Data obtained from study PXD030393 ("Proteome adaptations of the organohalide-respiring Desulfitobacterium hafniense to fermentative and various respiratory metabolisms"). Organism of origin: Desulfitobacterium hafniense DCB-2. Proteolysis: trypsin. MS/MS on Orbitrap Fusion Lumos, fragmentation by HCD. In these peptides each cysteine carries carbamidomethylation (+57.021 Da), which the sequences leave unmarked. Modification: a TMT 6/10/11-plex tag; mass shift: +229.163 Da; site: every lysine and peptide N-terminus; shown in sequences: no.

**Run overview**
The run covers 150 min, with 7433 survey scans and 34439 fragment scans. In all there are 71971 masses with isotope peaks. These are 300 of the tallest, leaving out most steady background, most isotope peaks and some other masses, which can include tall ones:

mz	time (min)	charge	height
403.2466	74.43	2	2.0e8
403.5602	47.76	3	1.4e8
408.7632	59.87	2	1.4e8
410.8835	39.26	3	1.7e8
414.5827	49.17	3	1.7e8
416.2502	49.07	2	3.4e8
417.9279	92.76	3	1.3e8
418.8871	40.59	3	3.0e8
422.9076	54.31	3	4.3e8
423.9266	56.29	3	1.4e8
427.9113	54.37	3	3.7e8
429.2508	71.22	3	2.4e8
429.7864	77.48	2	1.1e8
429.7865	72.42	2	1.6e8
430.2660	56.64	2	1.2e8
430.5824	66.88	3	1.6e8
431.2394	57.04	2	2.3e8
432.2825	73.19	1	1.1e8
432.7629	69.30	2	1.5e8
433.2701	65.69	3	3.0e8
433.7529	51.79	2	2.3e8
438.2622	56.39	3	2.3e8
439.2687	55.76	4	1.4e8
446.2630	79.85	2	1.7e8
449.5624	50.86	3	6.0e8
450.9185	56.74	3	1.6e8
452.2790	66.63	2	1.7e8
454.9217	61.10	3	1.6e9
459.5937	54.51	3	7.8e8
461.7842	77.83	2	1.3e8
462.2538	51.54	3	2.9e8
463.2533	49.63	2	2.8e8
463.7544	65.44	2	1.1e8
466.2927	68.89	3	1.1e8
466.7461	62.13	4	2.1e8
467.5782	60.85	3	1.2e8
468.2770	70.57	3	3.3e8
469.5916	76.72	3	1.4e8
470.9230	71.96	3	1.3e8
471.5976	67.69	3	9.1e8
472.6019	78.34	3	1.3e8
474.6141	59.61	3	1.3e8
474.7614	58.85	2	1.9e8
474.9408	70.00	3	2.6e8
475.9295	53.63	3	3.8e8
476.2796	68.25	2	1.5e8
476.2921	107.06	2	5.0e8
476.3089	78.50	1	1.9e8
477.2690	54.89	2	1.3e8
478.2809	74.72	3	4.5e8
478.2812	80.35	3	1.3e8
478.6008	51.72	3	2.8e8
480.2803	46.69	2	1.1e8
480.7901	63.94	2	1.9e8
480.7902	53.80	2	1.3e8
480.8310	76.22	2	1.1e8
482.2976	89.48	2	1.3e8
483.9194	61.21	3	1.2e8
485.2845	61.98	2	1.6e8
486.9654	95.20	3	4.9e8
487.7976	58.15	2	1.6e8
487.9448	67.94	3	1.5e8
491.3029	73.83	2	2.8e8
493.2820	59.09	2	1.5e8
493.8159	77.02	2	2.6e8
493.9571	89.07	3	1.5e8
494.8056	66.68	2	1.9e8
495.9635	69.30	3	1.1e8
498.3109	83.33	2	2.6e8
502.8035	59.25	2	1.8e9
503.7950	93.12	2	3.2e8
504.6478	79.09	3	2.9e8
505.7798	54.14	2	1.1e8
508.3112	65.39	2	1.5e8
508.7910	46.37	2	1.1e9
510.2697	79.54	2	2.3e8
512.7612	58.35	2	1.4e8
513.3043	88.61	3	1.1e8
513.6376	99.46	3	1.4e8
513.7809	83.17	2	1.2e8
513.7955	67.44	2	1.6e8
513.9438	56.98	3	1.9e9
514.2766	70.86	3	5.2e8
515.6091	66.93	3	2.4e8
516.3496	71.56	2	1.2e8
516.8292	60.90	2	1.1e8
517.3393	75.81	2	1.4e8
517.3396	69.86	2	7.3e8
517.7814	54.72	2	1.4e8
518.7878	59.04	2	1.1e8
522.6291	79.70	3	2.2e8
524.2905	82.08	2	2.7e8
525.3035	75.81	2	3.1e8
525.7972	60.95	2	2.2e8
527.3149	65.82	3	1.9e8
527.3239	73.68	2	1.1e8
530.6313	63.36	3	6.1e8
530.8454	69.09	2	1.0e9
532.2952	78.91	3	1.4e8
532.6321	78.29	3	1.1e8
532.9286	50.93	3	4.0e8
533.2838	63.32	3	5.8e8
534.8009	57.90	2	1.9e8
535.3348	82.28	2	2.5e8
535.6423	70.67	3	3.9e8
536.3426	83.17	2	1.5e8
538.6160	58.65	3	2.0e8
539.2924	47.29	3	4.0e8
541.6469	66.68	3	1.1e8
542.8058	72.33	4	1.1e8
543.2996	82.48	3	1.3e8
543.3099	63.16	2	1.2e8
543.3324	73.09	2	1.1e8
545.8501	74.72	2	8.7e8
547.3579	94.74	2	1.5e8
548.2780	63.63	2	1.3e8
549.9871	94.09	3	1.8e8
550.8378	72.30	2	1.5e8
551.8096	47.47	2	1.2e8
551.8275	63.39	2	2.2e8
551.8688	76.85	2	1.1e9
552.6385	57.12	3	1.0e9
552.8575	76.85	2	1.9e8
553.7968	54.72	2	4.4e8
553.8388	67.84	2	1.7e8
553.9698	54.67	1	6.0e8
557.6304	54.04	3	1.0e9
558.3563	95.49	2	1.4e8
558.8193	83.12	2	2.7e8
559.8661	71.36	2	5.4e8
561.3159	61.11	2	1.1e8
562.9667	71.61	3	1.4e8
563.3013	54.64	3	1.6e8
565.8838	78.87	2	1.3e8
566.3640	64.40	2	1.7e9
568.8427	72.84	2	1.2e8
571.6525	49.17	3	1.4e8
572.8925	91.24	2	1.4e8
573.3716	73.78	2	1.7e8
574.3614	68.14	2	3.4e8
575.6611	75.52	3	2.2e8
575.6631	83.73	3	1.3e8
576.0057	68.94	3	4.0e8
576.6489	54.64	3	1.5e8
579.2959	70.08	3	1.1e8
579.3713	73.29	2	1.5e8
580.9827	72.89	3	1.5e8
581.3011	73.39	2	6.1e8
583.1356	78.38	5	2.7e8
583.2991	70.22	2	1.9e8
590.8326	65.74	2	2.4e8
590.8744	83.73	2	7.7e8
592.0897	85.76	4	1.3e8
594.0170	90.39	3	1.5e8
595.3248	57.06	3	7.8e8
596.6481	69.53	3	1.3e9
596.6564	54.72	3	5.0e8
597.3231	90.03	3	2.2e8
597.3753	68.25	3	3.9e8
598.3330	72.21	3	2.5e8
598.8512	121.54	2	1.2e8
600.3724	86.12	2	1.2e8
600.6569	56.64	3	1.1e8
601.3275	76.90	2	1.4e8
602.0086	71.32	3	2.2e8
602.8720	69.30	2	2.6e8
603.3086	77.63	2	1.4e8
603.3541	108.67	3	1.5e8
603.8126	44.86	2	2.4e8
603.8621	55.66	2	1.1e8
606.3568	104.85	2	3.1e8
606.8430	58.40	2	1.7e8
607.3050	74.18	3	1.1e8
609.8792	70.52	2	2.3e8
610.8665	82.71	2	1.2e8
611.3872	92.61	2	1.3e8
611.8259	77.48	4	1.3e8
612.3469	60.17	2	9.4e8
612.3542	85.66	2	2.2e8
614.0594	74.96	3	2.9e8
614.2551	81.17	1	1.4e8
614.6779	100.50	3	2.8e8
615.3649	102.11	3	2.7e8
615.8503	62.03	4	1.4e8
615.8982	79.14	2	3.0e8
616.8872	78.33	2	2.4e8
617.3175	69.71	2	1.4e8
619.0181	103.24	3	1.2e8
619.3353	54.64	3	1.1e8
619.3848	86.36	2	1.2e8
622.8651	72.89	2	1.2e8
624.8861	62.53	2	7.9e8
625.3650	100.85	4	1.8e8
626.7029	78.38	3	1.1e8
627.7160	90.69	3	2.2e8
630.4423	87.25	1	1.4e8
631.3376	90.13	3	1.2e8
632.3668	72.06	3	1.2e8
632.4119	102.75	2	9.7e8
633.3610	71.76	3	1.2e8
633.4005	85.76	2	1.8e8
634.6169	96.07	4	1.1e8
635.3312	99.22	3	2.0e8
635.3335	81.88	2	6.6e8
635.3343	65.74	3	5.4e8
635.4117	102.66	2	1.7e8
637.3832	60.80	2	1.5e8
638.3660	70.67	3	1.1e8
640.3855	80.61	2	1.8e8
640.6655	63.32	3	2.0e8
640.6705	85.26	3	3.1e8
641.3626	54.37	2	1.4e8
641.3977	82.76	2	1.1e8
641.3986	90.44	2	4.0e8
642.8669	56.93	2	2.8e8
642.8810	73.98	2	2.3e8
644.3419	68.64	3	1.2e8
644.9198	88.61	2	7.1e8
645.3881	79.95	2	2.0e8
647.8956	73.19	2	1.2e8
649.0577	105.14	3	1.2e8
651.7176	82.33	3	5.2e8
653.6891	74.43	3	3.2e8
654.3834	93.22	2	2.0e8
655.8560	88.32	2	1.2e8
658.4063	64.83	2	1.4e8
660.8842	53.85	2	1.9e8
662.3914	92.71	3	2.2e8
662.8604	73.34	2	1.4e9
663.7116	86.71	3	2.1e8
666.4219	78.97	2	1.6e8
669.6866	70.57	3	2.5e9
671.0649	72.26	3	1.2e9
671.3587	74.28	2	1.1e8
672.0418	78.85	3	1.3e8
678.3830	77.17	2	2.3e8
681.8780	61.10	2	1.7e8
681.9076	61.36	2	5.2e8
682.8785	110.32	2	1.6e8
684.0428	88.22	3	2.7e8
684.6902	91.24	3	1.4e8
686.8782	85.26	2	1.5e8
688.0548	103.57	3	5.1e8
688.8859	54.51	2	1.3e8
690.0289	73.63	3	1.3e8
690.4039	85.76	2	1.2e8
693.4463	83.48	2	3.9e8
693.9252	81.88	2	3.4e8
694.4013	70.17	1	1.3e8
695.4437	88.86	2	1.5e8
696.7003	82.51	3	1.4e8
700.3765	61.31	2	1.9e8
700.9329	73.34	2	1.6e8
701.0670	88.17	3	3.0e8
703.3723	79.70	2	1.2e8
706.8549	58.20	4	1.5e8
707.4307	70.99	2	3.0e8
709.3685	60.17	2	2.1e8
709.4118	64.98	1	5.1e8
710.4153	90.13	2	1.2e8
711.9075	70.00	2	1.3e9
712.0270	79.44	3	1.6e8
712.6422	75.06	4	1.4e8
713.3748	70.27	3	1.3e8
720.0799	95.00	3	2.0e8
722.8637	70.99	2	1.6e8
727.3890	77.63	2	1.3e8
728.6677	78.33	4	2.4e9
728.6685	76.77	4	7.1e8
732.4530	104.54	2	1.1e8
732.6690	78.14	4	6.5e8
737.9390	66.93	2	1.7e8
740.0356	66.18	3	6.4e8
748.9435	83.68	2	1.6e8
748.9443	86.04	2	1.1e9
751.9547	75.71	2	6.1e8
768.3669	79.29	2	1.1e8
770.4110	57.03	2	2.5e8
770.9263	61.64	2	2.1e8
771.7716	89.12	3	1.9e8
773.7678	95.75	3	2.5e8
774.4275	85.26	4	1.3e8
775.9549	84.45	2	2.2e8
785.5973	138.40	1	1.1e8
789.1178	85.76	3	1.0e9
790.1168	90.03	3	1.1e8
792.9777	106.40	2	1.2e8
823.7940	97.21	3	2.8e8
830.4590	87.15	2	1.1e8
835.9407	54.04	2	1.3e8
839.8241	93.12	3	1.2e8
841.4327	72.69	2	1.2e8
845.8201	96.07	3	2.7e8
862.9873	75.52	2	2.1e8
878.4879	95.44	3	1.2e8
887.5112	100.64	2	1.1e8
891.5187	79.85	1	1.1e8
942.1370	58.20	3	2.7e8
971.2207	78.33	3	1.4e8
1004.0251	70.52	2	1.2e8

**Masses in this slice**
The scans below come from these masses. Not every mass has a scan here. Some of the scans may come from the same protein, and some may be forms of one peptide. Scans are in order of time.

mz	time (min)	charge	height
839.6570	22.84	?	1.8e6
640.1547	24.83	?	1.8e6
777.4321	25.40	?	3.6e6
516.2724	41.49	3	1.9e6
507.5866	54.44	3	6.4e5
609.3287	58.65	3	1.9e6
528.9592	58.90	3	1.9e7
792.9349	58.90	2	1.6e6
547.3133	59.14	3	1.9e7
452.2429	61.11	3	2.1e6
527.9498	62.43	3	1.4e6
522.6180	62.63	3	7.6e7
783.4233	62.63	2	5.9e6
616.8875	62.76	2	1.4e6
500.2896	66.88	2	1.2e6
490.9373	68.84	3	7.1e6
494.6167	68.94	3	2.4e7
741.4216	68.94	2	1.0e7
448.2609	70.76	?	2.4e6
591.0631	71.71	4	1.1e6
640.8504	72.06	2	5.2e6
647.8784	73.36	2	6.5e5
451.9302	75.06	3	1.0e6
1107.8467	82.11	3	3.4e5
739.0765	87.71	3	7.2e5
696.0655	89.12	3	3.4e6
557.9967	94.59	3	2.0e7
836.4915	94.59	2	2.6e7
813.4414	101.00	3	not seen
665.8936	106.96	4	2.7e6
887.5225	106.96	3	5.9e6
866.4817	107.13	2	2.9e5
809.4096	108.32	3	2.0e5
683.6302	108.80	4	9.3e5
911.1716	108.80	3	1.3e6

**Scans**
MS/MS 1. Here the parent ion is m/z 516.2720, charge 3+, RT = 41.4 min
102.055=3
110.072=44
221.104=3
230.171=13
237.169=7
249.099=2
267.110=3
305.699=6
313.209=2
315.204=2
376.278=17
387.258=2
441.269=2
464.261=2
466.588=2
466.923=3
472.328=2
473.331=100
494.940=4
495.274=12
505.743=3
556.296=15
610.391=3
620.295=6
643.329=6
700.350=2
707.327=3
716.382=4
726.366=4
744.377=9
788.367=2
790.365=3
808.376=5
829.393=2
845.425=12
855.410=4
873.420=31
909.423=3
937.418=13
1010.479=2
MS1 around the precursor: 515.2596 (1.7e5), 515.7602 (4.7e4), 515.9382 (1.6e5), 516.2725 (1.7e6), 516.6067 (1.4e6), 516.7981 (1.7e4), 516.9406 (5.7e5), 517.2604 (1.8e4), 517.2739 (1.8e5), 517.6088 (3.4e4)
Possible identities: {"M[Oxidation]QDSTEHPK": "very strong, 99%"}
Source protein: Stage 0 sporulation protein A homolog (Dhaf_1665, B8FPP7)
Labelled peaks:
  376.278 y1
  473.331 y2
  237.169 y2^2+
  610.391 y3
  305.699 y3^2+
  464.261 y6^2+
  620.295 b3
  707.327 b4
  808.376 b5
  937.418 b6
  441.269 b2-CH4SO
  556.296 b3-CH4SO
  643.329 b4-CH4SO
  744.377 b5-CH4SO
  790.365 b5-H2O
  873.420 b6-CH4SO
  1010.479 b7-CH4SO
  909.423 a6
  494.940 p-CH4SO^3+
  249.099 internal EH-H2O
  267.110 internal EH
  102.055 immonium E
  110.072 immonium H
  230.171 tag ion

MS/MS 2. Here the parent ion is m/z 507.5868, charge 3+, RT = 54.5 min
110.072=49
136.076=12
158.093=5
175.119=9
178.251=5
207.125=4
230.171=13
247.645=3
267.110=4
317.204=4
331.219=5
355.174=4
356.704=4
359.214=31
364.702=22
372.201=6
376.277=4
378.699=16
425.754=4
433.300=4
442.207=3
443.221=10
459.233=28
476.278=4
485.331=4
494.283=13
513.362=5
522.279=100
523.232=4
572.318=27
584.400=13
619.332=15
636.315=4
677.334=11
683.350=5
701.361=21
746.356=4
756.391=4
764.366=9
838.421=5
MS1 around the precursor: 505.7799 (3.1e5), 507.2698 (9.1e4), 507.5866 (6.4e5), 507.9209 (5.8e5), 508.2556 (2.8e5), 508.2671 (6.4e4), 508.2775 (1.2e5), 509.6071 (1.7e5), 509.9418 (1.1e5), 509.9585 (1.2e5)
Possible identities: {"Q[Deamidated]YPHELSGGM[Oxidation]R": "very strong, 99%"}
Source protein: Oligopeptide/dipeptide ABC transporter, ATPase subunit (Dhaf_3018, B8FZY0)
Labelled peaks:
  175.119 y1
  523.232 y5
  636.315 y6
  359.214 b1
  522.279 b2
  619.332 b3
  756.391 b4
  378.699 b4^2+
  443.221 b5^2+
  158.093 y1-NH3
  372.201 y4-CH4SO
  459.233 y5-CH4SO
  572.318 y6-CH4SO
  701.361 y7-CH4SO
  838.421 y8-CH4SO
  331.219 a1
  494.283 a2
  267.110 internal HE
  110.072 immonium H
  136.076 immonium Y
  230.171 tag ion

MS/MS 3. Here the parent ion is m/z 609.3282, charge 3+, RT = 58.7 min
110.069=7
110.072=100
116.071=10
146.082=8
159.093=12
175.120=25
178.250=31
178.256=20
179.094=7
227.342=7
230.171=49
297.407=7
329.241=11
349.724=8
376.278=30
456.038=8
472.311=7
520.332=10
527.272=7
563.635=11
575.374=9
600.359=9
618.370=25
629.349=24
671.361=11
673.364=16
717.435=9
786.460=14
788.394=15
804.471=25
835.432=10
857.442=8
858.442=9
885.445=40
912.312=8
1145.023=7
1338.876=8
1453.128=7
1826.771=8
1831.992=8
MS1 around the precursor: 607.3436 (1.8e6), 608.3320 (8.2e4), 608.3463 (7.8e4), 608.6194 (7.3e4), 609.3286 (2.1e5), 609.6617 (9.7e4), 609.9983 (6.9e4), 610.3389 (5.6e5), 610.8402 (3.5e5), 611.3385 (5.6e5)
Possible identities: {"VTTSVSHPDQEQLR": "very strong, 99%"}
Source protein: Putative serine protein kinase, PrkA (Dhaf_3006, B8FYV6)
Labelled peaks:
  175.120 y1
  673.364 y5
  788.394 y6
  885.445 y7
  329.241 b1
  618.370 b4
  717.435 b5
  804.471 b6
  600.359 b4-H2O
  786.460 b6-H2O
  110.072 immonium H
  230.171 tag ion

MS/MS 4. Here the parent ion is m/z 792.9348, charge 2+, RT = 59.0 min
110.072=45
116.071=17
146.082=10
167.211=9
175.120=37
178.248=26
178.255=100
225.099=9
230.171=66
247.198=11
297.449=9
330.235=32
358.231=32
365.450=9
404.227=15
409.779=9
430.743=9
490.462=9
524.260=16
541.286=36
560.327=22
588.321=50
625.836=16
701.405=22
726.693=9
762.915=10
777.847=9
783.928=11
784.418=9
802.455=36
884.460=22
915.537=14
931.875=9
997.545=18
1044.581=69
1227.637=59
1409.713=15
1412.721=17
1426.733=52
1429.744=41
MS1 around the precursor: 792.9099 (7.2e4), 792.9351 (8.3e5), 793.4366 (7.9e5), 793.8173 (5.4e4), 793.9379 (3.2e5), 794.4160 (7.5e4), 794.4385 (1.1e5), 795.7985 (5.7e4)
Possible identities: {"QTEITLEHSAAR": "very strong, 99%"}
Source protein: Cytidylate kinase (cmk, B8G2Q5)
Labelled peaks:
  175.120 y1
  404.227 y4
  541.286 y5
  884.460 y8
  997.545 y9
  1227.637 y11
  358.231 b1
  588.321 b3
  701.405 b4
  802.455 b5
  915.537 b6
  1044.581 b7
  524.260 y5-NH3
  625.836 b9-H2O^2+
  330.235 a1
  560.327 a3
  783.928 p-H2O^2+
  784.418 p-NH3^2+
  225.099 internal HS
  110.072 immonium H
  230.171 tag ion

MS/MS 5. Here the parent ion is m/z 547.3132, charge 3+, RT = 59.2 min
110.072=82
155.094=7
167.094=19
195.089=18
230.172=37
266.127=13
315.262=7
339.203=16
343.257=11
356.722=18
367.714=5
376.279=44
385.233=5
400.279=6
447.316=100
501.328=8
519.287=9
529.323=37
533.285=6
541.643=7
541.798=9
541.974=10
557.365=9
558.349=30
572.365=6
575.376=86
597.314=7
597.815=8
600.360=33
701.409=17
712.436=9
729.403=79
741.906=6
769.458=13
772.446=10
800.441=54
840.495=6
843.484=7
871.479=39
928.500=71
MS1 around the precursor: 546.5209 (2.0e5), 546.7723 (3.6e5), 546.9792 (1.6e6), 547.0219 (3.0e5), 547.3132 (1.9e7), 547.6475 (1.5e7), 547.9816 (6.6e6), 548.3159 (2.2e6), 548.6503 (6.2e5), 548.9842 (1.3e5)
Possible identities: {"LGEAEAAGHQAK": "very strong, 99%"}
Source protein: ABC transporter related (Dhaf_3220, B8G1I7)
Labelled peaks:
  376.279 y1
  447.316 y2
  575.376 y3
  712.436 y4
  356.722 y4^2+
  769.458 y5
  385.233 y5^2+
  840.495 y6
  343.257 b1
  400.279 b2
  529.323 b3
  600.360 b4
  729.403 b5
  800.441 b6
  871.479 b7
  928.500 b8
  533.285 b9^2+
  597.314 b10^2+
  557.365 y3-H2O
  558.349 y3-NH3
  315.262 a1
  501.328 a3
  572.365 a4
  701.409 a5
  772.446 a6
  843.484 a7
  541.643 p-NH3^3+
  167.094 internal GH-CO
  195.089 internal GH
  266.127 internal HQ
  110.072 immonium H
  230.172 tag ion
  541.974 p-NH3^3+ isotope
  597.815 b10^2+ isotope

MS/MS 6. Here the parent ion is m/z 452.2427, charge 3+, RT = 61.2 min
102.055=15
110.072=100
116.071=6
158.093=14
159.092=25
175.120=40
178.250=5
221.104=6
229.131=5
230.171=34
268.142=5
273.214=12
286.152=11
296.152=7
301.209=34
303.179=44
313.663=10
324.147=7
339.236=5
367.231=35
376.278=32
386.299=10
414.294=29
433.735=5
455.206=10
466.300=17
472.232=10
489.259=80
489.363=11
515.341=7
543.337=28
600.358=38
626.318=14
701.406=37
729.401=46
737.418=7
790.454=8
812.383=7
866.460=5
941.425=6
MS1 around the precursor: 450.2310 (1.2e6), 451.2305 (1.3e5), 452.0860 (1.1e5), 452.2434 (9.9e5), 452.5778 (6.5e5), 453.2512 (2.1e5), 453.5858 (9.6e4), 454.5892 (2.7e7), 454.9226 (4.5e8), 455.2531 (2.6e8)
Possible identities: {"AIEGEHWGAR": "very strong, 99%"}
Source protein: Metallo-beta-lactamase domain-containing protein (Dhaf_0783, B8FWW1)
Labelled peaks:
  175.120 y1
  303.179 y3
  489.259 y4
  626.318 y5
  313.663 y5^2+
  812.383 y7
  941.425 y8
  301.209 b1
  414.294 b2
  543.337 b3
  600.358 b4
  729.401 b5
  866.460 b6
  433.735 b6^2+
  158.093 y1-NH3
  229.131 y2-NH3
  286.152 y3-NH3
  472.232 y4-NH3
  273.214 a1
  386.299 a2
  515.341 a3
  701.406 a5
  296.152 internal HW-CO
  324.147 internal HW
  102.055 immonium E
  110.072 immonium H
  159.092 immonium W
  230.171 tag ion

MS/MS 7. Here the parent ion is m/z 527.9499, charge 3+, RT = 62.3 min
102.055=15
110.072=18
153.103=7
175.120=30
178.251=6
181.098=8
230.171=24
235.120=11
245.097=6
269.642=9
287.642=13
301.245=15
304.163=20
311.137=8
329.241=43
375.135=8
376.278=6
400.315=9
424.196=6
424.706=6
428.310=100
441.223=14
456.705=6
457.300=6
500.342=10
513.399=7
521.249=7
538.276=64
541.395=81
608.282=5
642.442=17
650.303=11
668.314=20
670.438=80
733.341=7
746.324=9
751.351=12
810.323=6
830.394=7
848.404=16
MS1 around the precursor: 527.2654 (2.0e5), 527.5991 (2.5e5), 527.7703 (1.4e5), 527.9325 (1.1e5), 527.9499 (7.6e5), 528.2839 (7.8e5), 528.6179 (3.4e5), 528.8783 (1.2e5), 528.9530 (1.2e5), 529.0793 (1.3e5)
Possible identities: no peptide assigned

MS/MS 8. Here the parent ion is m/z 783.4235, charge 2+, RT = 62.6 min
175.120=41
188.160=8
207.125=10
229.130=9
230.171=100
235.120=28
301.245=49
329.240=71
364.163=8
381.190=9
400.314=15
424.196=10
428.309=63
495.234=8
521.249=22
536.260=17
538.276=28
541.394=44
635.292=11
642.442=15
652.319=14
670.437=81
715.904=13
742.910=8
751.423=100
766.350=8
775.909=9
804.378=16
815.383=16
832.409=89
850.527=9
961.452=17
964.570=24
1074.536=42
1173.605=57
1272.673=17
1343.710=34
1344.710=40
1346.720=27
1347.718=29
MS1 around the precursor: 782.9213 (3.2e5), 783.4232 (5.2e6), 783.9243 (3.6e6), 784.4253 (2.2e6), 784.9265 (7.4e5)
Possible identities: {"VVLEPM[Oxidation]NPHER": "very strong, 99%"}
Source protein: RNA-binding protein KhpB (khpB, B8G0L4)
Labelled peaks:
  175.120 y1
  538.276 y4
  652.319 y5
  329.240 b1
  428.309 b2
  541.394 b3
  670.437 b4
  424.196 y3-NH3
  521.249 y4-NH3
  635.292 y5-NH3
  832.409 y7-CH4SO
  961.452 y8-CH4SO
  1074.536 y9-CH4SO
  1173.605 y10-CH4SO
  850.527 b6-CH4SO
  964.570 b7-CH4SO
  301.245 a1
  400.314 a2
  642.442 a4
  751.423 p-CH4SO^2+
  364.163 internal PHE
  230.171 tag ion

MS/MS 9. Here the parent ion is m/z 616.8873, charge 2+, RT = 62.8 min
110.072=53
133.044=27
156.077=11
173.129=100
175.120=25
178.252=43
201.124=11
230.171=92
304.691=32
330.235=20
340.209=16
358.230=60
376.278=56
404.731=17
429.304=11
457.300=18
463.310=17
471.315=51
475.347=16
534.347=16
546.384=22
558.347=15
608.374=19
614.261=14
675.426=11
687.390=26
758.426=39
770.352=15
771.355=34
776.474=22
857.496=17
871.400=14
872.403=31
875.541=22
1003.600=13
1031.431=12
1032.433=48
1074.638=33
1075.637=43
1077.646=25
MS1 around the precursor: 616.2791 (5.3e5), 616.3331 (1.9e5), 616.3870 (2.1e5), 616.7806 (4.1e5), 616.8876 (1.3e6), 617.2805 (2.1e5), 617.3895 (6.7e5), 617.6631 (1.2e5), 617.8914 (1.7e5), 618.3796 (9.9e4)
Possible identities: {"QVTEAVK": "very strong, 99%"}
Source protein: Dihydroxy-acid dehydratase (ilvD, B8FU95)
Labelled peaks:
  376.278 y1
  475.347 y2
  546.384 y3
  675.426 y4
  776.474 y5
  875.541 y6
  358.230 b1
  457.300 b2
  558.347 b3
  687.390 b4
  758.426 b5
  857.496 b6
  330.235 a1
  429.304 a2
  608.374 p-NH3^2+
  230.171 tag ion

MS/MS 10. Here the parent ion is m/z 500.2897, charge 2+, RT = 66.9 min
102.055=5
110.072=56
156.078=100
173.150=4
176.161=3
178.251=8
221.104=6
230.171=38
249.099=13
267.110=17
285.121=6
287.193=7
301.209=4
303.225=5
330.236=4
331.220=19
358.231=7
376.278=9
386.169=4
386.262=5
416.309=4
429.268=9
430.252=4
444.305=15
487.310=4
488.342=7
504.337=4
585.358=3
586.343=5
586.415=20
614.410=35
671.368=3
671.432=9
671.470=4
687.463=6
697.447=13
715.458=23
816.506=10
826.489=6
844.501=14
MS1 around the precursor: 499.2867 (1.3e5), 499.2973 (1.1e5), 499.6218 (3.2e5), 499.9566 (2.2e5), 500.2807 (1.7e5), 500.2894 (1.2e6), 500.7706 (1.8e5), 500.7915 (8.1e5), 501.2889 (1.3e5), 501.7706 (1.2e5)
Possible identities: {"GITLTEH": "strong, 90%"}
Source protein: Transcriptional regulator, LysR family (Dhaf_0616, B8FV36)
Labelled peaks:
  156.078 y1
  285.121 y2
  386.169 y3
  287.193 b1
  614.410 b4
  715.458 b5
  844.501 b6
  267.110 y2-H2O
  697.447 b5-H2O
  826.489 b6-H2O
  586.415 a4
  687.463 a5
  816.506 a6
  102.055 immonium E
  110.072 immonium H
  230.171 tag ion

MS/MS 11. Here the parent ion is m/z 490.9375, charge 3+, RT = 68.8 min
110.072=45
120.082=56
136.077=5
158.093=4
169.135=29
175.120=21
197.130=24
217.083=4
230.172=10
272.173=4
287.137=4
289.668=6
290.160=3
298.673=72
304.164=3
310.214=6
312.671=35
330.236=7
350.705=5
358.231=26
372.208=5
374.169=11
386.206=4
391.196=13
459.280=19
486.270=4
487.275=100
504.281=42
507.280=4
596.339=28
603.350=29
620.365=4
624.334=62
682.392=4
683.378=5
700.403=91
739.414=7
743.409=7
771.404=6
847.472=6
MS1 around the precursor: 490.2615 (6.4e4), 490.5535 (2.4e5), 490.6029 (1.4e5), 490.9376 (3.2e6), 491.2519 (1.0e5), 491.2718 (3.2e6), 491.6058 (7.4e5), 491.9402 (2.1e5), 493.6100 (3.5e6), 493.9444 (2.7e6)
Possible identities: {"QEHFPVISER": "very strong, 99%"}
Source protein: Uncharacterized protein (Dhaf_0672, B8FVV1)
Labelled peaks:
  175.120 y1
  304.164 y2
  391.196 y3
  504.281 y4
  603.350 y5
  700.403 y6
  350.705 y6^2+
  847.472 y7
  358.231 b1
  487.275 b2
  624.334 b3
  312.671 b3^2+
  771.404 b4
  386.206 b4^2+
  158.093 y1-NH3
  287.137 y2-NH3
  374.169 y3-NH3
  486.270 y4-H2O
  682.392 y6-H2O
  683.378 y6-NH3
  330.236 a1
  459.280 a2
  596.339 a3
  743.409 a4
  169.135 internal PV-CO
  197.130 internal PV
  217.083 internal SE
  310.214 internal PVI
  110.072 immonium H
  120.082 immonium F
  230.172 tag ion

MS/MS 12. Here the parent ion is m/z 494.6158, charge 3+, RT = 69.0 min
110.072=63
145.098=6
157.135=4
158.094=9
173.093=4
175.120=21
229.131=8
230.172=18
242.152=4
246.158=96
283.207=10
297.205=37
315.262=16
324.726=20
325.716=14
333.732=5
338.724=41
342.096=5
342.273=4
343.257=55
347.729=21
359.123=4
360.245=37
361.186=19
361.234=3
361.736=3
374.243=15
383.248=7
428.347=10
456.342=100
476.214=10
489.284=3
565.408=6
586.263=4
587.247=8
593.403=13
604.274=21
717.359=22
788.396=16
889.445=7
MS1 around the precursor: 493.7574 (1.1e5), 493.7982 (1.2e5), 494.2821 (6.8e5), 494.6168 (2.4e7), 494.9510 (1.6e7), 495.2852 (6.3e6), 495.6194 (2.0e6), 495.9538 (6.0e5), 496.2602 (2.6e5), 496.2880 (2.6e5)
Possible identities: {"IIHTALQDDAR": "very strong, 99%"}
Source protein: RNA-binding protein KhpB (khpB, B8G0L4)
Labelled peaks:
  175.120 y1
  246.158 y2
  361.186 y3
  476.214 y4
  604.274 y5
  717.359 y6
  788.396 y7
  889.445 y8
  343.257 b1
  456.342 b2
  593.403 b3
  297.205 b3^2+
  347.729 b4^2+
  383.248 b5^2+
  158.094 y1-NH3
  229.131 y2-NH3
  586.263 y5-H2O
  587.247 y5-NH3
  338.724 b4-H2O^2+
  374.243 b5-H2O^2+
  315.262 a1
  428.347 a2
  565.408 a3
  145.098 internal TA-CO
  173.093 internal TA
  242.152 internal LQ
  359.123 internal QDD
  110.072 immonium H
  230.172 tag ion

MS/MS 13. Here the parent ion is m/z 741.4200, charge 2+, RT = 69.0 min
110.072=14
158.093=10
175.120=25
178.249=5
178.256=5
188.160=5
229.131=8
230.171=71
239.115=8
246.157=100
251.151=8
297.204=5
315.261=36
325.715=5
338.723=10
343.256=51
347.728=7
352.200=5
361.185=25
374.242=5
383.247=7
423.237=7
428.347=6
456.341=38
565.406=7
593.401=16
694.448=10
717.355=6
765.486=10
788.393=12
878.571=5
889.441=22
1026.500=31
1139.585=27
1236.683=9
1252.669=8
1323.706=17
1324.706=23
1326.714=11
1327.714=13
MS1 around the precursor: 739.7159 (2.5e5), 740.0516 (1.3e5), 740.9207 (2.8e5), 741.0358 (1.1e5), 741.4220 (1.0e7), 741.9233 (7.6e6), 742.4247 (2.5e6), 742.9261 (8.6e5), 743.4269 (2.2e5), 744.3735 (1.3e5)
Same neutral mass as scan 12, at another charge and at about the same time. The peaks in common include scan 12's b3, b5^2+, y1, y2, y3, y6, y7 and y8.
Possible identities: {"IIHTALQDDAR": "very strong, 99%"}
Source protein: RNA-binding protein KhpB (khpB, B8G0L4)
Labelled peaks:
  175.120 y1
  246.157 y2
  361.185 y3
  717.355 y6
  788.393 y7
  889.441 y8
  1026.500 y9
  1139.585 y10
  343.256 b1
  456.341 b2
  593.401 b3
  694.448 b4
  765.486 b5
  383.247 b5^2+
  878.571 b6
  1236.683 b9
  158.093 y1-NH3
  229.131 y2-NH3
  374.242 b5-H2O^2+
  315.261 a1
  428.347 a2
  565.406 a3
  239.115 internal HT
  251.151 internal IH
  352.200 internal IHT
  423.237 internal IHTA
  110.072 immonium H
  230.171 tag ion

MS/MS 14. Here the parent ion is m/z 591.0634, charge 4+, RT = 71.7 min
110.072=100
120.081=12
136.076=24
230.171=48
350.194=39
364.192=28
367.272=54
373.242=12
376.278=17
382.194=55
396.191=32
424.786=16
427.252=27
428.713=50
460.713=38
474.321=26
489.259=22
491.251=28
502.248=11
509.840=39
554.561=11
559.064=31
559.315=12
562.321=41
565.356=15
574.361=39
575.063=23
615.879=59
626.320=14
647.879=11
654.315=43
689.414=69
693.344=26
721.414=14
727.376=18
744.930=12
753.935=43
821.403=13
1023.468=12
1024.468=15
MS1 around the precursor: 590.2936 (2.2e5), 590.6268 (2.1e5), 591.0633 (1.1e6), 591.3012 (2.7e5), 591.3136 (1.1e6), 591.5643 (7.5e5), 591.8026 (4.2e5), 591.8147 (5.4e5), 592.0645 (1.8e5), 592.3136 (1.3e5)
Possible identities: {"M[Oxidation]NYHEFM[Oxidation]EAVDKK": "very strong, 99%"}
Source protein: Uncharacterized protein (Dhaf_0672, B8FVV1)
Labelled peaks:
  376.278 y1
  367.272 y2^2+
  424.786 y3^2+
  474.321 y4^2+
  509.840 y5^2+
  574.361 y6^2+
  647.879 y7^2+
  721.414 y8^2+
  491.251 b2
  654.315 b3
  396.191 b4^2+
  460.713 b5^2+
  565.356 y6-H2O^2+
  615.879 y7-CH4SO^2+
  689.414 y8-CH4SO^2+
  427.252 b2-CH4SO
  727.376 b4-CH4SO
  626.320 a3
  575.063 p-CH4SO^4+
  110.072 immonium H
  120.081 immonium F
  136.076 immonium Y
  230.171 tag ion

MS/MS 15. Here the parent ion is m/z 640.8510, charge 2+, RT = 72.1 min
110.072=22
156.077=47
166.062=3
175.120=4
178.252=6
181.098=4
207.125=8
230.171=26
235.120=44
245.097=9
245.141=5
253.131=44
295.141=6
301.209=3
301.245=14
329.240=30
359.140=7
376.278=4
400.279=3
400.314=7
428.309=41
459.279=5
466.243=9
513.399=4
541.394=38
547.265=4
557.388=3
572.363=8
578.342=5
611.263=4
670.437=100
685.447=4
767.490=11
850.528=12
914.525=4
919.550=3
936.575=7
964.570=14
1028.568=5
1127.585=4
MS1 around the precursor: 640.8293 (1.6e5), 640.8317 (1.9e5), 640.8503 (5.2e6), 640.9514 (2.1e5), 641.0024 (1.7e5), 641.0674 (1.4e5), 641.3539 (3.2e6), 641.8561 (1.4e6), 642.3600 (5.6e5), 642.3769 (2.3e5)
Relative to scan 8, this peptide measures about 285.14 Da lighter. Shared peaks include scan 8's b1, b2, b3 and b4. Shifted by that mass: scan 8's y4 to 253.131 (y2 here).
Possible identities: {"VVLEPM[Oxidation]NPH": "very strong, 99%"}
Source protein: RNA-binding protein KhpB (khpB, B8G0L4)
Labelled peaks:
  156.077 y1
  253.131 y2
  611.263 y5
  329.240 b1
  428.309 b2
  541.394 b3
  670.437 b4
  767.490 b5
  914.525 b6
  1028.568 b7
  235.120 y2-H2O
  547.265 y5-CH4SO
  850.528 b6-CH4SO
  964.570 b7-CH4SO
  301.245 a1
  400.314 a2
  513.399 a3
  245.097 internal PM[Oxidation]
  359.140 internal PM[Oxidation]N
  110.072 immonium H
  230.171 tag ion

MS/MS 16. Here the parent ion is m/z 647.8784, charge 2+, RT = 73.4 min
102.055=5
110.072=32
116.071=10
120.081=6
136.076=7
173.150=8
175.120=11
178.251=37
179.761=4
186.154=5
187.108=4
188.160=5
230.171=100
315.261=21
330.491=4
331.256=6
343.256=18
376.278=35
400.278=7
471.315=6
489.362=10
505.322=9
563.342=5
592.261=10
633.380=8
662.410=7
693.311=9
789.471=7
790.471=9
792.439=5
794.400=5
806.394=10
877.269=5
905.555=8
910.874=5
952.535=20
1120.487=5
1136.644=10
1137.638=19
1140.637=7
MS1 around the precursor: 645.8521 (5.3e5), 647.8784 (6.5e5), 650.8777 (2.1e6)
Possible identities: {"CSDTLLK": "very strong, 98%"}
Source protein: Sigma54 specific transcriptional regulator, Fis family (Dhaf_4608, B8FXK8)
Labelled peaks:
  376.278 y1
  489.362 y2
  905.555 y6
  592.261 b3
  693.311 b4
  806.394 b5
  230.171 tag ion
Likely interfering peptide: IYGVQEK, 2+, precursor 647.90. Ions: y2 505.322, b3 563.342, y3 633.380, b4 662.410, y5 789.471, b5 790.471, y6 952.535

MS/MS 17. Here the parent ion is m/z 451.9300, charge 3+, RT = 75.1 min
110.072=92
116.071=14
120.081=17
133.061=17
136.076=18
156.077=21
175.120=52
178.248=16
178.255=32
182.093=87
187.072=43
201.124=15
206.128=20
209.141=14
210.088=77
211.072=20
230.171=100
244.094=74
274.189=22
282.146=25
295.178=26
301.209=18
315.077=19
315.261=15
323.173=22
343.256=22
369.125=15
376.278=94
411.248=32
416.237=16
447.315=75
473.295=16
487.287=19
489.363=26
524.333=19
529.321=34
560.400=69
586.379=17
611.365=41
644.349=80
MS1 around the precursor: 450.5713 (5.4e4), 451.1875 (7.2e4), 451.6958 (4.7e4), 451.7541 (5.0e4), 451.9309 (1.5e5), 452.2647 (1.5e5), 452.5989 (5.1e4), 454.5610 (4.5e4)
Possible identities: {"ALN[Deamidated]DVSLHVR": "very strong, 98%"}
Source protein: Oligopeptide/dipeptide ABC transporter, ATPase subunit (Dhaf_3018, B8FZY0)
Labelled peaks:
  175.120 y1
  274.189 y2
  411.248 y3
  206.128 y3^2+
  524.333 y4
  611.365 y5
  301.209 b1
  529.321 b3
  644.349 b4
  110.072 immonium H
  230.171 tag ion

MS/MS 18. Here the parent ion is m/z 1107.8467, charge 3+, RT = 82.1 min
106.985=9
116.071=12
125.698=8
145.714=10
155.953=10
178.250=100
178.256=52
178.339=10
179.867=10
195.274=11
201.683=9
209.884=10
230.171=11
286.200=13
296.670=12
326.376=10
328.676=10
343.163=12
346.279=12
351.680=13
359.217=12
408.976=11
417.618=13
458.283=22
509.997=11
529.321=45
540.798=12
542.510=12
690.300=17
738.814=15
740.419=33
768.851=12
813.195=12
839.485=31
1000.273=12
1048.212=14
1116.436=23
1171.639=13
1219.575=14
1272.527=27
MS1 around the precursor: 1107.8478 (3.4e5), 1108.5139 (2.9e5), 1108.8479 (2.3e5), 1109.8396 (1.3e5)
Possible identities: {"EVAPNVFGQAGPTCVTQGVCHEGAM[Oxidation]SCGR": "weak, 60%"}
Source protein: Flavin-dependent thymidylate synthase (thyX, B8G1U4), if the peptide is right
Labelled peaks:
  359.217 b1
  458.283 b2
  529.321 b3
  740.419 b5
  839.485 b6
  1171.639 b9
  690.300 y7-CH4SO
  1116.436 y10-CH4SO
  1272.527 y12-CH4SO
  230.171 tag ion

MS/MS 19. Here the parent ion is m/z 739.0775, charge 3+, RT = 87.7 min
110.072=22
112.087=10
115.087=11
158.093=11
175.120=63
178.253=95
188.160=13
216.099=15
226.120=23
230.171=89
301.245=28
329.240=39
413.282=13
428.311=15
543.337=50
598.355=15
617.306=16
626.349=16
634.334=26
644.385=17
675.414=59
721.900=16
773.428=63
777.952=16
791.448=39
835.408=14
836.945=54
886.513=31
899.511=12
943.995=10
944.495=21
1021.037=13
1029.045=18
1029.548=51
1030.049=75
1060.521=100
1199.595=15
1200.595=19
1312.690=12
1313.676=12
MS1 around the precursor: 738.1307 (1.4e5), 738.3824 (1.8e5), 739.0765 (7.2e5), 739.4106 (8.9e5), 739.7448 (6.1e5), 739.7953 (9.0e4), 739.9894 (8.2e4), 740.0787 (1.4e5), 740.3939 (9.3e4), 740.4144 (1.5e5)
Possible identities: {"VVDTEIIRPQSNPFSQR": "very strong, 99%"}
Source protein: Dihydroxy-acid dehydratase (ilvD, B8FU95)
Labelled peaks:
  175.120 y1
  634.334 y5
  835.408 y7
  1060.521 y9
  721.900 y12^2+
  836.945 y14^2+
  943.995 y16^2+
  329.240 b1
  428.311 b2
  543.337 b3
  644.385 b4
  773.428 b5
  886.513 b6
  791.448 b12^2+
  158.093 y1-NH3
  617.306 y5-NH3
  1199.595 y10-NH3
  1312.690 y11-NH3
  301.245 a1
  216.099 internal QS
  226.120 internal PQ
  112.087 immonium R-NH3
  230.171 tag ion
  944.495 y16^2+ isotope
  1200.595 y10-NH3 isotope

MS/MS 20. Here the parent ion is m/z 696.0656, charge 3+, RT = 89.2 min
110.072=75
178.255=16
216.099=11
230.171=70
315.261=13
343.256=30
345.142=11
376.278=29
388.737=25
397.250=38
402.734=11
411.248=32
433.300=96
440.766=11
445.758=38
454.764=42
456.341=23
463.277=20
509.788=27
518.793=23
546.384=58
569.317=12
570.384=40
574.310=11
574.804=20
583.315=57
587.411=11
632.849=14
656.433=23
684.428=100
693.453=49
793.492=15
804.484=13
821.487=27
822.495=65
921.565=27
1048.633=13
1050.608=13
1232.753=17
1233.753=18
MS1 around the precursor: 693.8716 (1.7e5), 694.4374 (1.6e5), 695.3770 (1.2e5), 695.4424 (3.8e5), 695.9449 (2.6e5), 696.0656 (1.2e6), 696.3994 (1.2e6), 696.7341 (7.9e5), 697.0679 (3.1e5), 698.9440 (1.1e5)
Possible identities: {"LLNNHSQEVEFLGK": "very strong, 99%"}
Source protein: Sigma54 specific transcriptional regulator, Fis family (Dhaf_4608, B8FXK8)
Labelled peaks:
  376.278 y1
  433.300 y2
  546.384 y3
  693.453 y4
  822.495 y5
  921.565 y6
  1050.608 y7
  343.256 b1
  456.341 b2
  570.384 b3
  684.428 b4
  821.487 b5
  411.248 b5^2+
  454.764 b6^2+
  518.793 b7^2+
  583.315 b8^2+
  632.849 b9^2+
  804.484 y5-H2O
  402.734 b5-NH3^2+
  445.758 b6-H2O^2+
  509.788 b7-H2O^2+
  574.310 b8-H2O^2+
  574.804 b8-NH3^2+
  315.261 a1
  656.433 a4
  793.492 a5
  216.099 internal SQ
  345.142 internal SQE
  110.072 immonium H
  230.171 tag ion

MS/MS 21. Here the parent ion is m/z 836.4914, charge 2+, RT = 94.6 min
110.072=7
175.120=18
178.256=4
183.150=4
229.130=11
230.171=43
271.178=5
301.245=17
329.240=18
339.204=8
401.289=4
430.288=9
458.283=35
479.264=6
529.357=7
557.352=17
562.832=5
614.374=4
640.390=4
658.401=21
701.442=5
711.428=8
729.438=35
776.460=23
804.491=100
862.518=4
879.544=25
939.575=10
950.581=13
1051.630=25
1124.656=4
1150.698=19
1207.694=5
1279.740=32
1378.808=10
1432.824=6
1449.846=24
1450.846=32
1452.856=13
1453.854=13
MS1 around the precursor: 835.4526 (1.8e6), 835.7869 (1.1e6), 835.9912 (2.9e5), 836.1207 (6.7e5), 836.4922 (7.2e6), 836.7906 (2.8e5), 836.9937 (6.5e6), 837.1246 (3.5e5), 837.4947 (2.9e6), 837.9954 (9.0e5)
Possible identities: {"VEVTAPLQGM[Oxidation]ILR": "very strong, 99%"}
Source protein: Ribosome hibernation promoting factor (hpf, B8FYZ1)
Labelled peaks:
  175.120 y1
  401.289 y3
  329.240 b1
  458.283 b2
  557.352 b3
  658.401 b4
  729.438 b5
  939.575 b7
  1124.656 b9
  271.178 y2-NH3
  879.544 y8-CH4SO
  950.581 y9-CH4SO
  1051.630 y10-CH4SO
  1150.698 y11-CH4SO
  1279.740 y12-CH4SO
  640.390 b4-H2O
  711.428 b5-H2O
  1207.694 b10-CH4SO
  301.245 a1
  430.288 a2
  529.357 a3
  701.442 a5
  804.491 p-CH4SO^2+
  339.204 internal PLQ
  230.171 tag ion

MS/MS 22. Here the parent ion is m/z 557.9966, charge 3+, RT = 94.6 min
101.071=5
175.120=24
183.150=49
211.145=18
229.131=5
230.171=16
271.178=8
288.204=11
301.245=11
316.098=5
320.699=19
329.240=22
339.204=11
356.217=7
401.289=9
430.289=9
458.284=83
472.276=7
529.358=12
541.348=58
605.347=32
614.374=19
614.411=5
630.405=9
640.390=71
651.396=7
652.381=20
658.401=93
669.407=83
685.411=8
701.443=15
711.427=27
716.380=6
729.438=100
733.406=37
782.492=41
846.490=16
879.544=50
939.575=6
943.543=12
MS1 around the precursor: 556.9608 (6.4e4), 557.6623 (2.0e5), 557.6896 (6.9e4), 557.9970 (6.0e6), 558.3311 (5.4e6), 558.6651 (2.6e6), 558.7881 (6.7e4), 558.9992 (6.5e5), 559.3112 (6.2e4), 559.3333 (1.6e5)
Same neutral mass as scan 21, in a different charge state and at about the same time. Shared peaks include scan 21's b1, b2, b4, b5, b7, y1 and y3.
Possible identities: {"VEVTAPLQGM[Oxidation]ILR": "very strong, 99%"}
Source protein: Ribosome hibernation promoting factor (hpf, B8FYZ1)
Labelled peaks:
  175.120 y1
  288.204 y2
  401.289 y3
  605.347 y5
  733.406 y6
  846.490 y7
  943.543 y8
  472.276 y8^2+
  329.240 b1
  458.284 b2
  658.401 b4
  729.438 b5
  939.575 b7
  271.178 y2-NH3
  541.348 y5-CH4SO
  669.407 y6-CH4SO
  716.380 y6-NH3
  782.492 y7-CH4SO
  879.544 y8-CH4SO
  640.390 b4-H2O
  711.427 b5-H2O
  301.245 a1
  430.289 a2
  529.358 a3
  630.405 a4
  701.443 a5
  183.150 internal PL-CO
  211.145 internal PL
  339.204 internal PLQ
  101.071 immonium Q
  230.171 tag ion

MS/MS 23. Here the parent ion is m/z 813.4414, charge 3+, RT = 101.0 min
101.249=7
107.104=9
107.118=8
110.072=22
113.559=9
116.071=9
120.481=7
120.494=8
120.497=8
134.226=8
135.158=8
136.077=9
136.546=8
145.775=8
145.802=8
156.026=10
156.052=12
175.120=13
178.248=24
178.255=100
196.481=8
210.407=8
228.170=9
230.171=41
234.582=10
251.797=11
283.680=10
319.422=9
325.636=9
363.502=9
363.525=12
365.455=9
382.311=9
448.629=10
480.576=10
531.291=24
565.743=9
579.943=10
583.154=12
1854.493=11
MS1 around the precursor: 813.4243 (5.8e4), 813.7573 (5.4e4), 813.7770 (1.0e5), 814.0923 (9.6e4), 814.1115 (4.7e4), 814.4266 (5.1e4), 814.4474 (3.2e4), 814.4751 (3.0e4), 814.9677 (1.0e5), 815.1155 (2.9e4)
Possible identities: unidentified

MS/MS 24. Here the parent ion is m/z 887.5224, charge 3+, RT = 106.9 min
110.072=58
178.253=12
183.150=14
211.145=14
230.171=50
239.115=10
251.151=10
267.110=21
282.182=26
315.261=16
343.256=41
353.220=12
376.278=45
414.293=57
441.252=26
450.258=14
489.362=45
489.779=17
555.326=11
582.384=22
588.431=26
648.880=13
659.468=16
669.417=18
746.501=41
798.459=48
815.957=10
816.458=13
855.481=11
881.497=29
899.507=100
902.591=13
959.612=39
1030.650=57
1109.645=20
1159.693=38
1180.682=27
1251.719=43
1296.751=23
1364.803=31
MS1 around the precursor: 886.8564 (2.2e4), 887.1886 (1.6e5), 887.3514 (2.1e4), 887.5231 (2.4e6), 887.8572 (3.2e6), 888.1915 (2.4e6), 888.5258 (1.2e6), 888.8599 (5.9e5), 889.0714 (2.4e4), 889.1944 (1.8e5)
Possible identities: {"LAPASETPLAALHEAGGVSAVLK": "very strong, 99%"}
Source protein: Dihydroxy-acid dehydratase (ilvD, B8FU95)
Labelled peaks:
  376.278 y1
  489.362 y2
  588.431 y3
  659.468 y4
  746.501 y5
  902.591 y7
  959.612 y8
  1030.650 y9
  1159.693 y10
  1296.751 y11
  648.880 y11^2+
  343.256 b1
  414.293 b2
  582.384 b4
  669.417 b5
  798.459 b6
  899.507 b7
  1109.645 b9
  1180.682 b10
  1251.719 b11
  1364.803 b12
  815.957 b14^2+
  315.261 a1
  183.150 internal PL-CO
  211.145 internal PL
  239.115 internal HE-CO
  251.151 internal LH
  267.110 internal HE
  282.182 internal PLA
  353.220 internal PLAA
  110.072 immonium H
  230.171 tag ion
  816.458 b14^2+ isotope

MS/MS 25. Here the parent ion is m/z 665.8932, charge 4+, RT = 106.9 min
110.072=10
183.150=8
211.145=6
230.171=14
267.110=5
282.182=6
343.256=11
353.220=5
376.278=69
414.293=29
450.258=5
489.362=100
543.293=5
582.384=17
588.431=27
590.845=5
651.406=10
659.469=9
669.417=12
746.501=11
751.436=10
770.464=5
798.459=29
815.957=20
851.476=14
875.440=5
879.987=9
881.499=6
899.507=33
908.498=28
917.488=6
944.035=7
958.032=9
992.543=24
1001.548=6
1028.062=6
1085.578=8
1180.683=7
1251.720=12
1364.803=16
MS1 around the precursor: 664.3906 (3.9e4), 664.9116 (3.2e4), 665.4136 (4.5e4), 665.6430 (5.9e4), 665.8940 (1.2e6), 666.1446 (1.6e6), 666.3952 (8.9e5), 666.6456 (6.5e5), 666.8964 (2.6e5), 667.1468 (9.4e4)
Same neutral mass as scan 24, in a different charge state and at about the same time. Recurring here: that scan's b11, b12, b14^2+, y1, y2, y3, y4 and y5.
Possible identities: {"LAPASETPLAALHEAGGVSAVLK": "very strong, 99%"}
Source protein: Dihydroxy-acid dehydratase (ilvD, B8FU95)
Labelled peaks:
  376.278 y1
  489.362 y2
  588.431 y3
  659.469 y4
  746.501 y5
  343.256 b1
  414.293 b2
  582.384 b4
  669.417 b5
  798.459 b6
  899.507 b7
  1180.683 b10
  1251.720 b11
  1364.803 b12
  751.436 b13^2+
  815.957 b14^2+
  851.476 b15^2+
  879.987 b16^2+
  908.498 b17^2+
  958.032 b18^2+
  1001.548 b19^2+
  651.406 b5-H2O
  881.499 b7-H2O
  992.543 b19-H2O^2+
  1028.062 b20-H2O^2+
  770.464 a6
  183.150 internal PL-CO
  211.145 internal PL
  267.110 internal HE
  282.182 internal PLA
  353.220 internal PLAA
  110.072 immonium H
  230.171 tag ion

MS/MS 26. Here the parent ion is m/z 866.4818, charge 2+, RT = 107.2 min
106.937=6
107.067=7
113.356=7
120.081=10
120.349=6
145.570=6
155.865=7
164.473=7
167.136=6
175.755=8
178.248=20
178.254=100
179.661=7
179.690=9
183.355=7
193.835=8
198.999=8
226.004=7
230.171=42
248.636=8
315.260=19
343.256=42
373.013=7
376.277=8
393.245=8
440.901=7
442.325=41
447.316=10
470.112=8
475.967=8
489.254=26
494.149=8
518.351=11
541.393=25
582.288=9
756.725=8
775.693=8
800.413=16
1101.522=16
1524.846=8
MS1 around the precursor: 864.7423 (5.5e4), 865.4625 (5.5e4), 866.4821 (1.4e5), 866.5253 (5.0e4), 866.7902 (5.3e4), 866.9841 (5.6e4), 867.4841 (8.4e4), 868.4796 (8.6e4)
Possible identities: no peptide assigned

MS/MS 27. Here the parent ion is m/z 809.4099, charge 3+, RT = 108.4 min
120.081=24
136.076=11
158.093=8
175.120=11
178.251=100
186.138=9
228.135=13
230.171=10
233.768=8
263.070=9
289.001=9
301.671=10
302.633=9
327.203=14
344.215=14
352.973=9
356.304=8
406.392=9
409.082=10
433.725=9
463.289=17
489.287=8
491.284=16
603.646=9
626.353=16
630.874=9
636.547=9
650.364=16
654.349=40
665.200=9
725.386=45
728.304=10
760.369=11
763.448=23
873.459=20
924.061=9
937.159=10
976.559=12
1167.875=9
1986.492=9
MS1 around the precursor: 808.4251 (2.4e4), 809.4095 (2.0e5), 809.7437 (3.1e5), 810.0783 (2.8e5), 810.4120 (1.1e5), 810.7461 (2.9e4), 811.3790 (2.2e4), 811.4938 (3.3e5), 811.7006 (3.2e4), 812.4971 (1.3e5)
Possible identities: {"NFYAFTNM[Oxidation]DTNVINVVYR": "strong, 90%"}
Source protein: Ribosome hibernation promoting factor (hpf, B8FYZ1)
Labelled peaks:
  175.120 y1
  650.364 y5
  763.448 y6
  976.559 y8
  344.215 b1
  491.284 b2
  654.349 b3
  725.386 b4
  158.093 y1-NH3
  463.289 a2
  626.353 a3
  228.135 internal IN
  263.070 internal M[Oxidation]D
  327.203 internal NVI
  120.081 immonium F
  136.076 immonium Y
  230.171 tag ion

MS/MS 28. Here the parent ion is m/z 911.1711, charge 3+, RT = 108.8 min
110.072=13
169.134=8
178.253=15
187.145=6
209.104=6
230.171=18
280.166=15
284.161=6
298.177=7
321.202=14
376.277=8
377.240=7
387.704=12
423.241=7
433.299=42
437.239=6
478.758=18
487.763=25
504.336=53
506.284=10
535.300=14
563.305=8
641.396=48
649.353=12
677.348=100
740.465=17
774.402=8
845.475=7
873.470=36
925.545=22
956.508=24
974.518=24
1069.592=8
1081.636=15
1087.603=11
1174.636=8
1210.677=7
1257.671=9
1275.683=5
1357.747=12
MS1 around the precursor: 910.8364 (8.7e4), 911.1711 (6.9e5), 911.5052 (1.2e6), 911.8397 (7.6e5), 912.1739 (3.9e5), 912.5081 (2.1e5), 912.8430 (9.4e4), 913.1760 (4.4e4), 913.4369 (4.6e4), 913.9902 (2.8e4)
Possible identities: {"FEGNPVTLSTVFEGVGQVHAGK": "very strong, 99%"}
Source protein: Dihydroxy-acid dehydratase (ilvD, B8FU95)
Labelled peaks:
  376.277 y1
  433.299 y2
  504.336 y3
  641.396 y4
  321.202 y4^2+
  740.465 y5
  925.545 y7
  1081.636 y9
  1210.677 y10
  1357.747 y11
  377.240 b1
  506.284 b2
  563.305 b3
  677.348 b4
  774.402 b5
  873.470 b6
  974.518 b7
  1087.603 b8
  1174.636 b9
  1275.683 b10
  956.508 b7-H2O
  1069.592 b8-H2O
  1257.671 b10-H2O
  649.353 a4
  845.475 a6
  209.104 internal HA
  280.166 internal PVT-H2O
  298.177 internal PVT
  110.072 immonium H
  230.171 tag ion

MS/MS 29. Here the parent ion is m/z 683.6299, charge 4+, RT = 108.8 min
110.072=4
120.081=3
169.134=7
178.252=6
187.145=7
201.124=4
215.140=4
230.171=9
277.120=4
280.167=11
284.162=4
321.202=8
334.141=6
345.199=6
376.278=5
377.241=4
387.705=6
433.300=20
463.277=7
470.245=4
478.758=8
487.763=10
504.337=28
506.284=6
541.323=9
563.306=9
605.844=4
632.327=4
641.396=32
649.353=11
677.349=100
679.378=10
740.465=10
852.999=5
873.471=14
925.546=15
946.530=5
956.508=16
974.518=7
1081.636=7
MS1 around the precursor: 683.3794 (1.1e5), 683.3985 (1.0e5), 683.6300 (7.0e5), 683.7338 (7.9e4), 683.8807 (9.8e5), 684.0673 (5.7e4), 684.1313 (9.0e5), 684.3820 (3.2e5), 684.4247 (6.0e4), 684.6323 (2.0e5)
Same neutral mass as scan 28, in a different charge state and at about the same time. Shared peaks include scan 28's y1, y2, y3, y4, y4^2+, y5, y7 and y9.
Possible identities: {"FEGNPVTLSTVFEGVGQVHAGK": "very strong, 99%"}
Source protein: Dihydroxy-acid dehydratase (ilvD, B8FU95)
Labelled peaks:
  376.278 y1
  433.300 y2
  504.337 y3
  641.396 y4
  321.202 y4^2+
  740.465 y5
  925.546 y7
  463.277 y7^2+
  1081.636 y9
  541.323 y9^2+
  605.844 y10^2+
  679.378 y11^2+
  377.241 b1
  506.284 b2
  563.306 b3
  677.349 b4
  873.471 b6
  974.518 b7
  956.508 b7-H2O
  649.353 a4
  946.530 a7
  187.145 internal TL-CO
  201.124 internal VT
  215.140 internal TL
  277.120 internal FE
  334.141 internal FEG
  110.072 immonium H
  120.081 immonium F
  230.171 tag ion

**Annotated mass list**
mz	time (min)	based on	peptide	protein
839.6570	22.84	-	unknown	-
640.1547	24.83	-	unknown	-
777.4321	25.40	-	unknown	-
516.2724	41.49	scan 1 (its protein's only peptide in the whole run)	M[Oxidation]QDSTEHPK	Stage 0 sporulation protein A homolog (B8FPP7) (rests on one peptide)
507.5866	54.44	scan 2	Q[Deamidated]YPHELSGGM[Oxidation]R	Oligopeptide/dipeptide ABC transporter, ATPase subunit (B8FZY0)
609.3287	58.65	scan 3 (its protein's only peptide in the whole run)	VTTSVSHPDQEQLR	Putative serine protein kinase, PrkA (B8FYV6) (rests on one peptide)
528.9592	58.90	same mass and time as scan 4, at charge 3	QTEITLEHSAAR	cmk
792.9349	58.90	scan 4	QTEITLEHSAAR	cmk
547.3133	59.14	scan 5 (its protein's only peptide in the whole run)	LGEAEAAGHQAK	ABC transporter related (B8G1I7) (rests on one peptide)
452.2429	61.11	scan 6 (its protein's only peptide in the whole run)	AIEGEHWGAR	Metallo-beta-lactamase domain-containing protein (B8FWW1) (rests on one peptide)
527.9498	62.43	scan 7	unknown	-
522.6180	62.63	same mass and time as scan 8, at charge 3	VVLEPM[Oxidation]NPHER	khpB
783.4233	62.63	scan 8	VVLEPM[Oxidation]NPHER	khpB
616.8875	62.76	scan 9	QVTEAVK	ilvD
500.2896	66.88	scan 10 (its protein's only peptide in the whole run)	GITLTEH	Transcriptional regulator, LysR family (B8FV36) (rests on one peptide)
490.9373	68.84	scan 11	QEHFPVISER	Uncharacterized protein (B8FVV1)
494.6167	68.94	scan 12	IIHTALQDDAR	khpB
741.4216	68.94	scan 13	IIHTALQDDAR	khpB
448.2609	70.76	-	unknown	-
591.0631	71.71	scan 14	M[Oxidation]NYHEFM[Oxidation]EAVDKK	Uncharacterized protein (B8FVV1)
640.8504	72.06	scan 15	VVLEPM[Oxidation]NPH	khpB
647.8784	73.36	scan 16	CSDTLLK	Sigma54 specific transcriptional regulator, Fis family (B8FXK8)
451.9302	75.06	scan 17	ALN[Deamidated]DVSLHVR	Oligopeptide/dipeptide ABC transporter, ATPase subunit (B8FZY0)
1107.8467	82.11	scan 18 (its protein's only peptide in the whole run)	EVAPNVFGQAGPTCVTQGVCHEGAM[Oxidation]SCGR (uncertain)	thyX, if the peptide is right (rests on one peptide)
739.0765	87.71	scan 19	VVDTEIIRPQSNPFSQR	ilvD
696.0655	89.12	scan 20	LLNNHSQEVEFLGK	Sigma54 specific transcriptional regulator, Fis family (B8FXK8)
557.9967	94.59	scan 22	VEVTAPLQGM[Oxidation]ILR	hpf
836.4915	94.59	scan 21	VEVTAPLQGM[Oxidation]ILR	hpf
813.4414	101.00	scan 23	unknown	-
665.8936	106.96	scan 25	LAPASETPLAALHEAGGVSAVLK	ilvD
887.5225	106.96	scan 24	LAPASETPLAALHEAGGVSAVLK	ilvD
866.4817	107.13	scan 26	unknown	-
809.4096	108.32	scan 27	NFYAFTNM[Oxidation]DTNVINVVYR	hpf
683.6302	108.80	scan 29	FEGNPVTLSTVFEGVGQVHAGK	ilvD
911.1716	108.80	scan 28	FEGNPVTLSTVFEGVGQVHAGK	ilvD

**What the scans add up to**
- Scans 2 and 17: 2 peptides of Oligopeptide/dipeptide ABC transporter, ATPase subunit (Dhaf_3018, B8FZY0). These scans cover residues 24-33 and 151-161 of its 335 residues.
- Scans 8, 12, 13 and 15: 3 peptides of RNA-binding protein KhpB (khpB, B8G0L4). These scans cover residues 165-175 and 177-187 of its 212 residues.
- Scans 9, 19, 24, 25, 28 and 29: 4 peptides of Dihydroxy-acid dehydratase (ilvD, B8FU95). These scans cover residues 52-58, 150-171, 303-325 and 354-370 of its 563 residues.
- Scans 11 and 14: 2 peptides of Uncharacterized protein (Dhaf_0672, B8FVV1). These scans cover residues 1-13 and 49-58 of its 552 residues.
- Scans 16 and 20: 2 peptides of Sigma54 specific transcriptional regulator, Fis family (Dhaf_4608, B8FXK8). These scans cover residues 53-59 and 337-350 of its 666 residues.
- Scans 21, 22 and 27: 2 peptides of Ribosome hibernation promoting factor (hpf, B8FYZ1). These scans cover residues 50-62 and 145-162 of its 175 residues.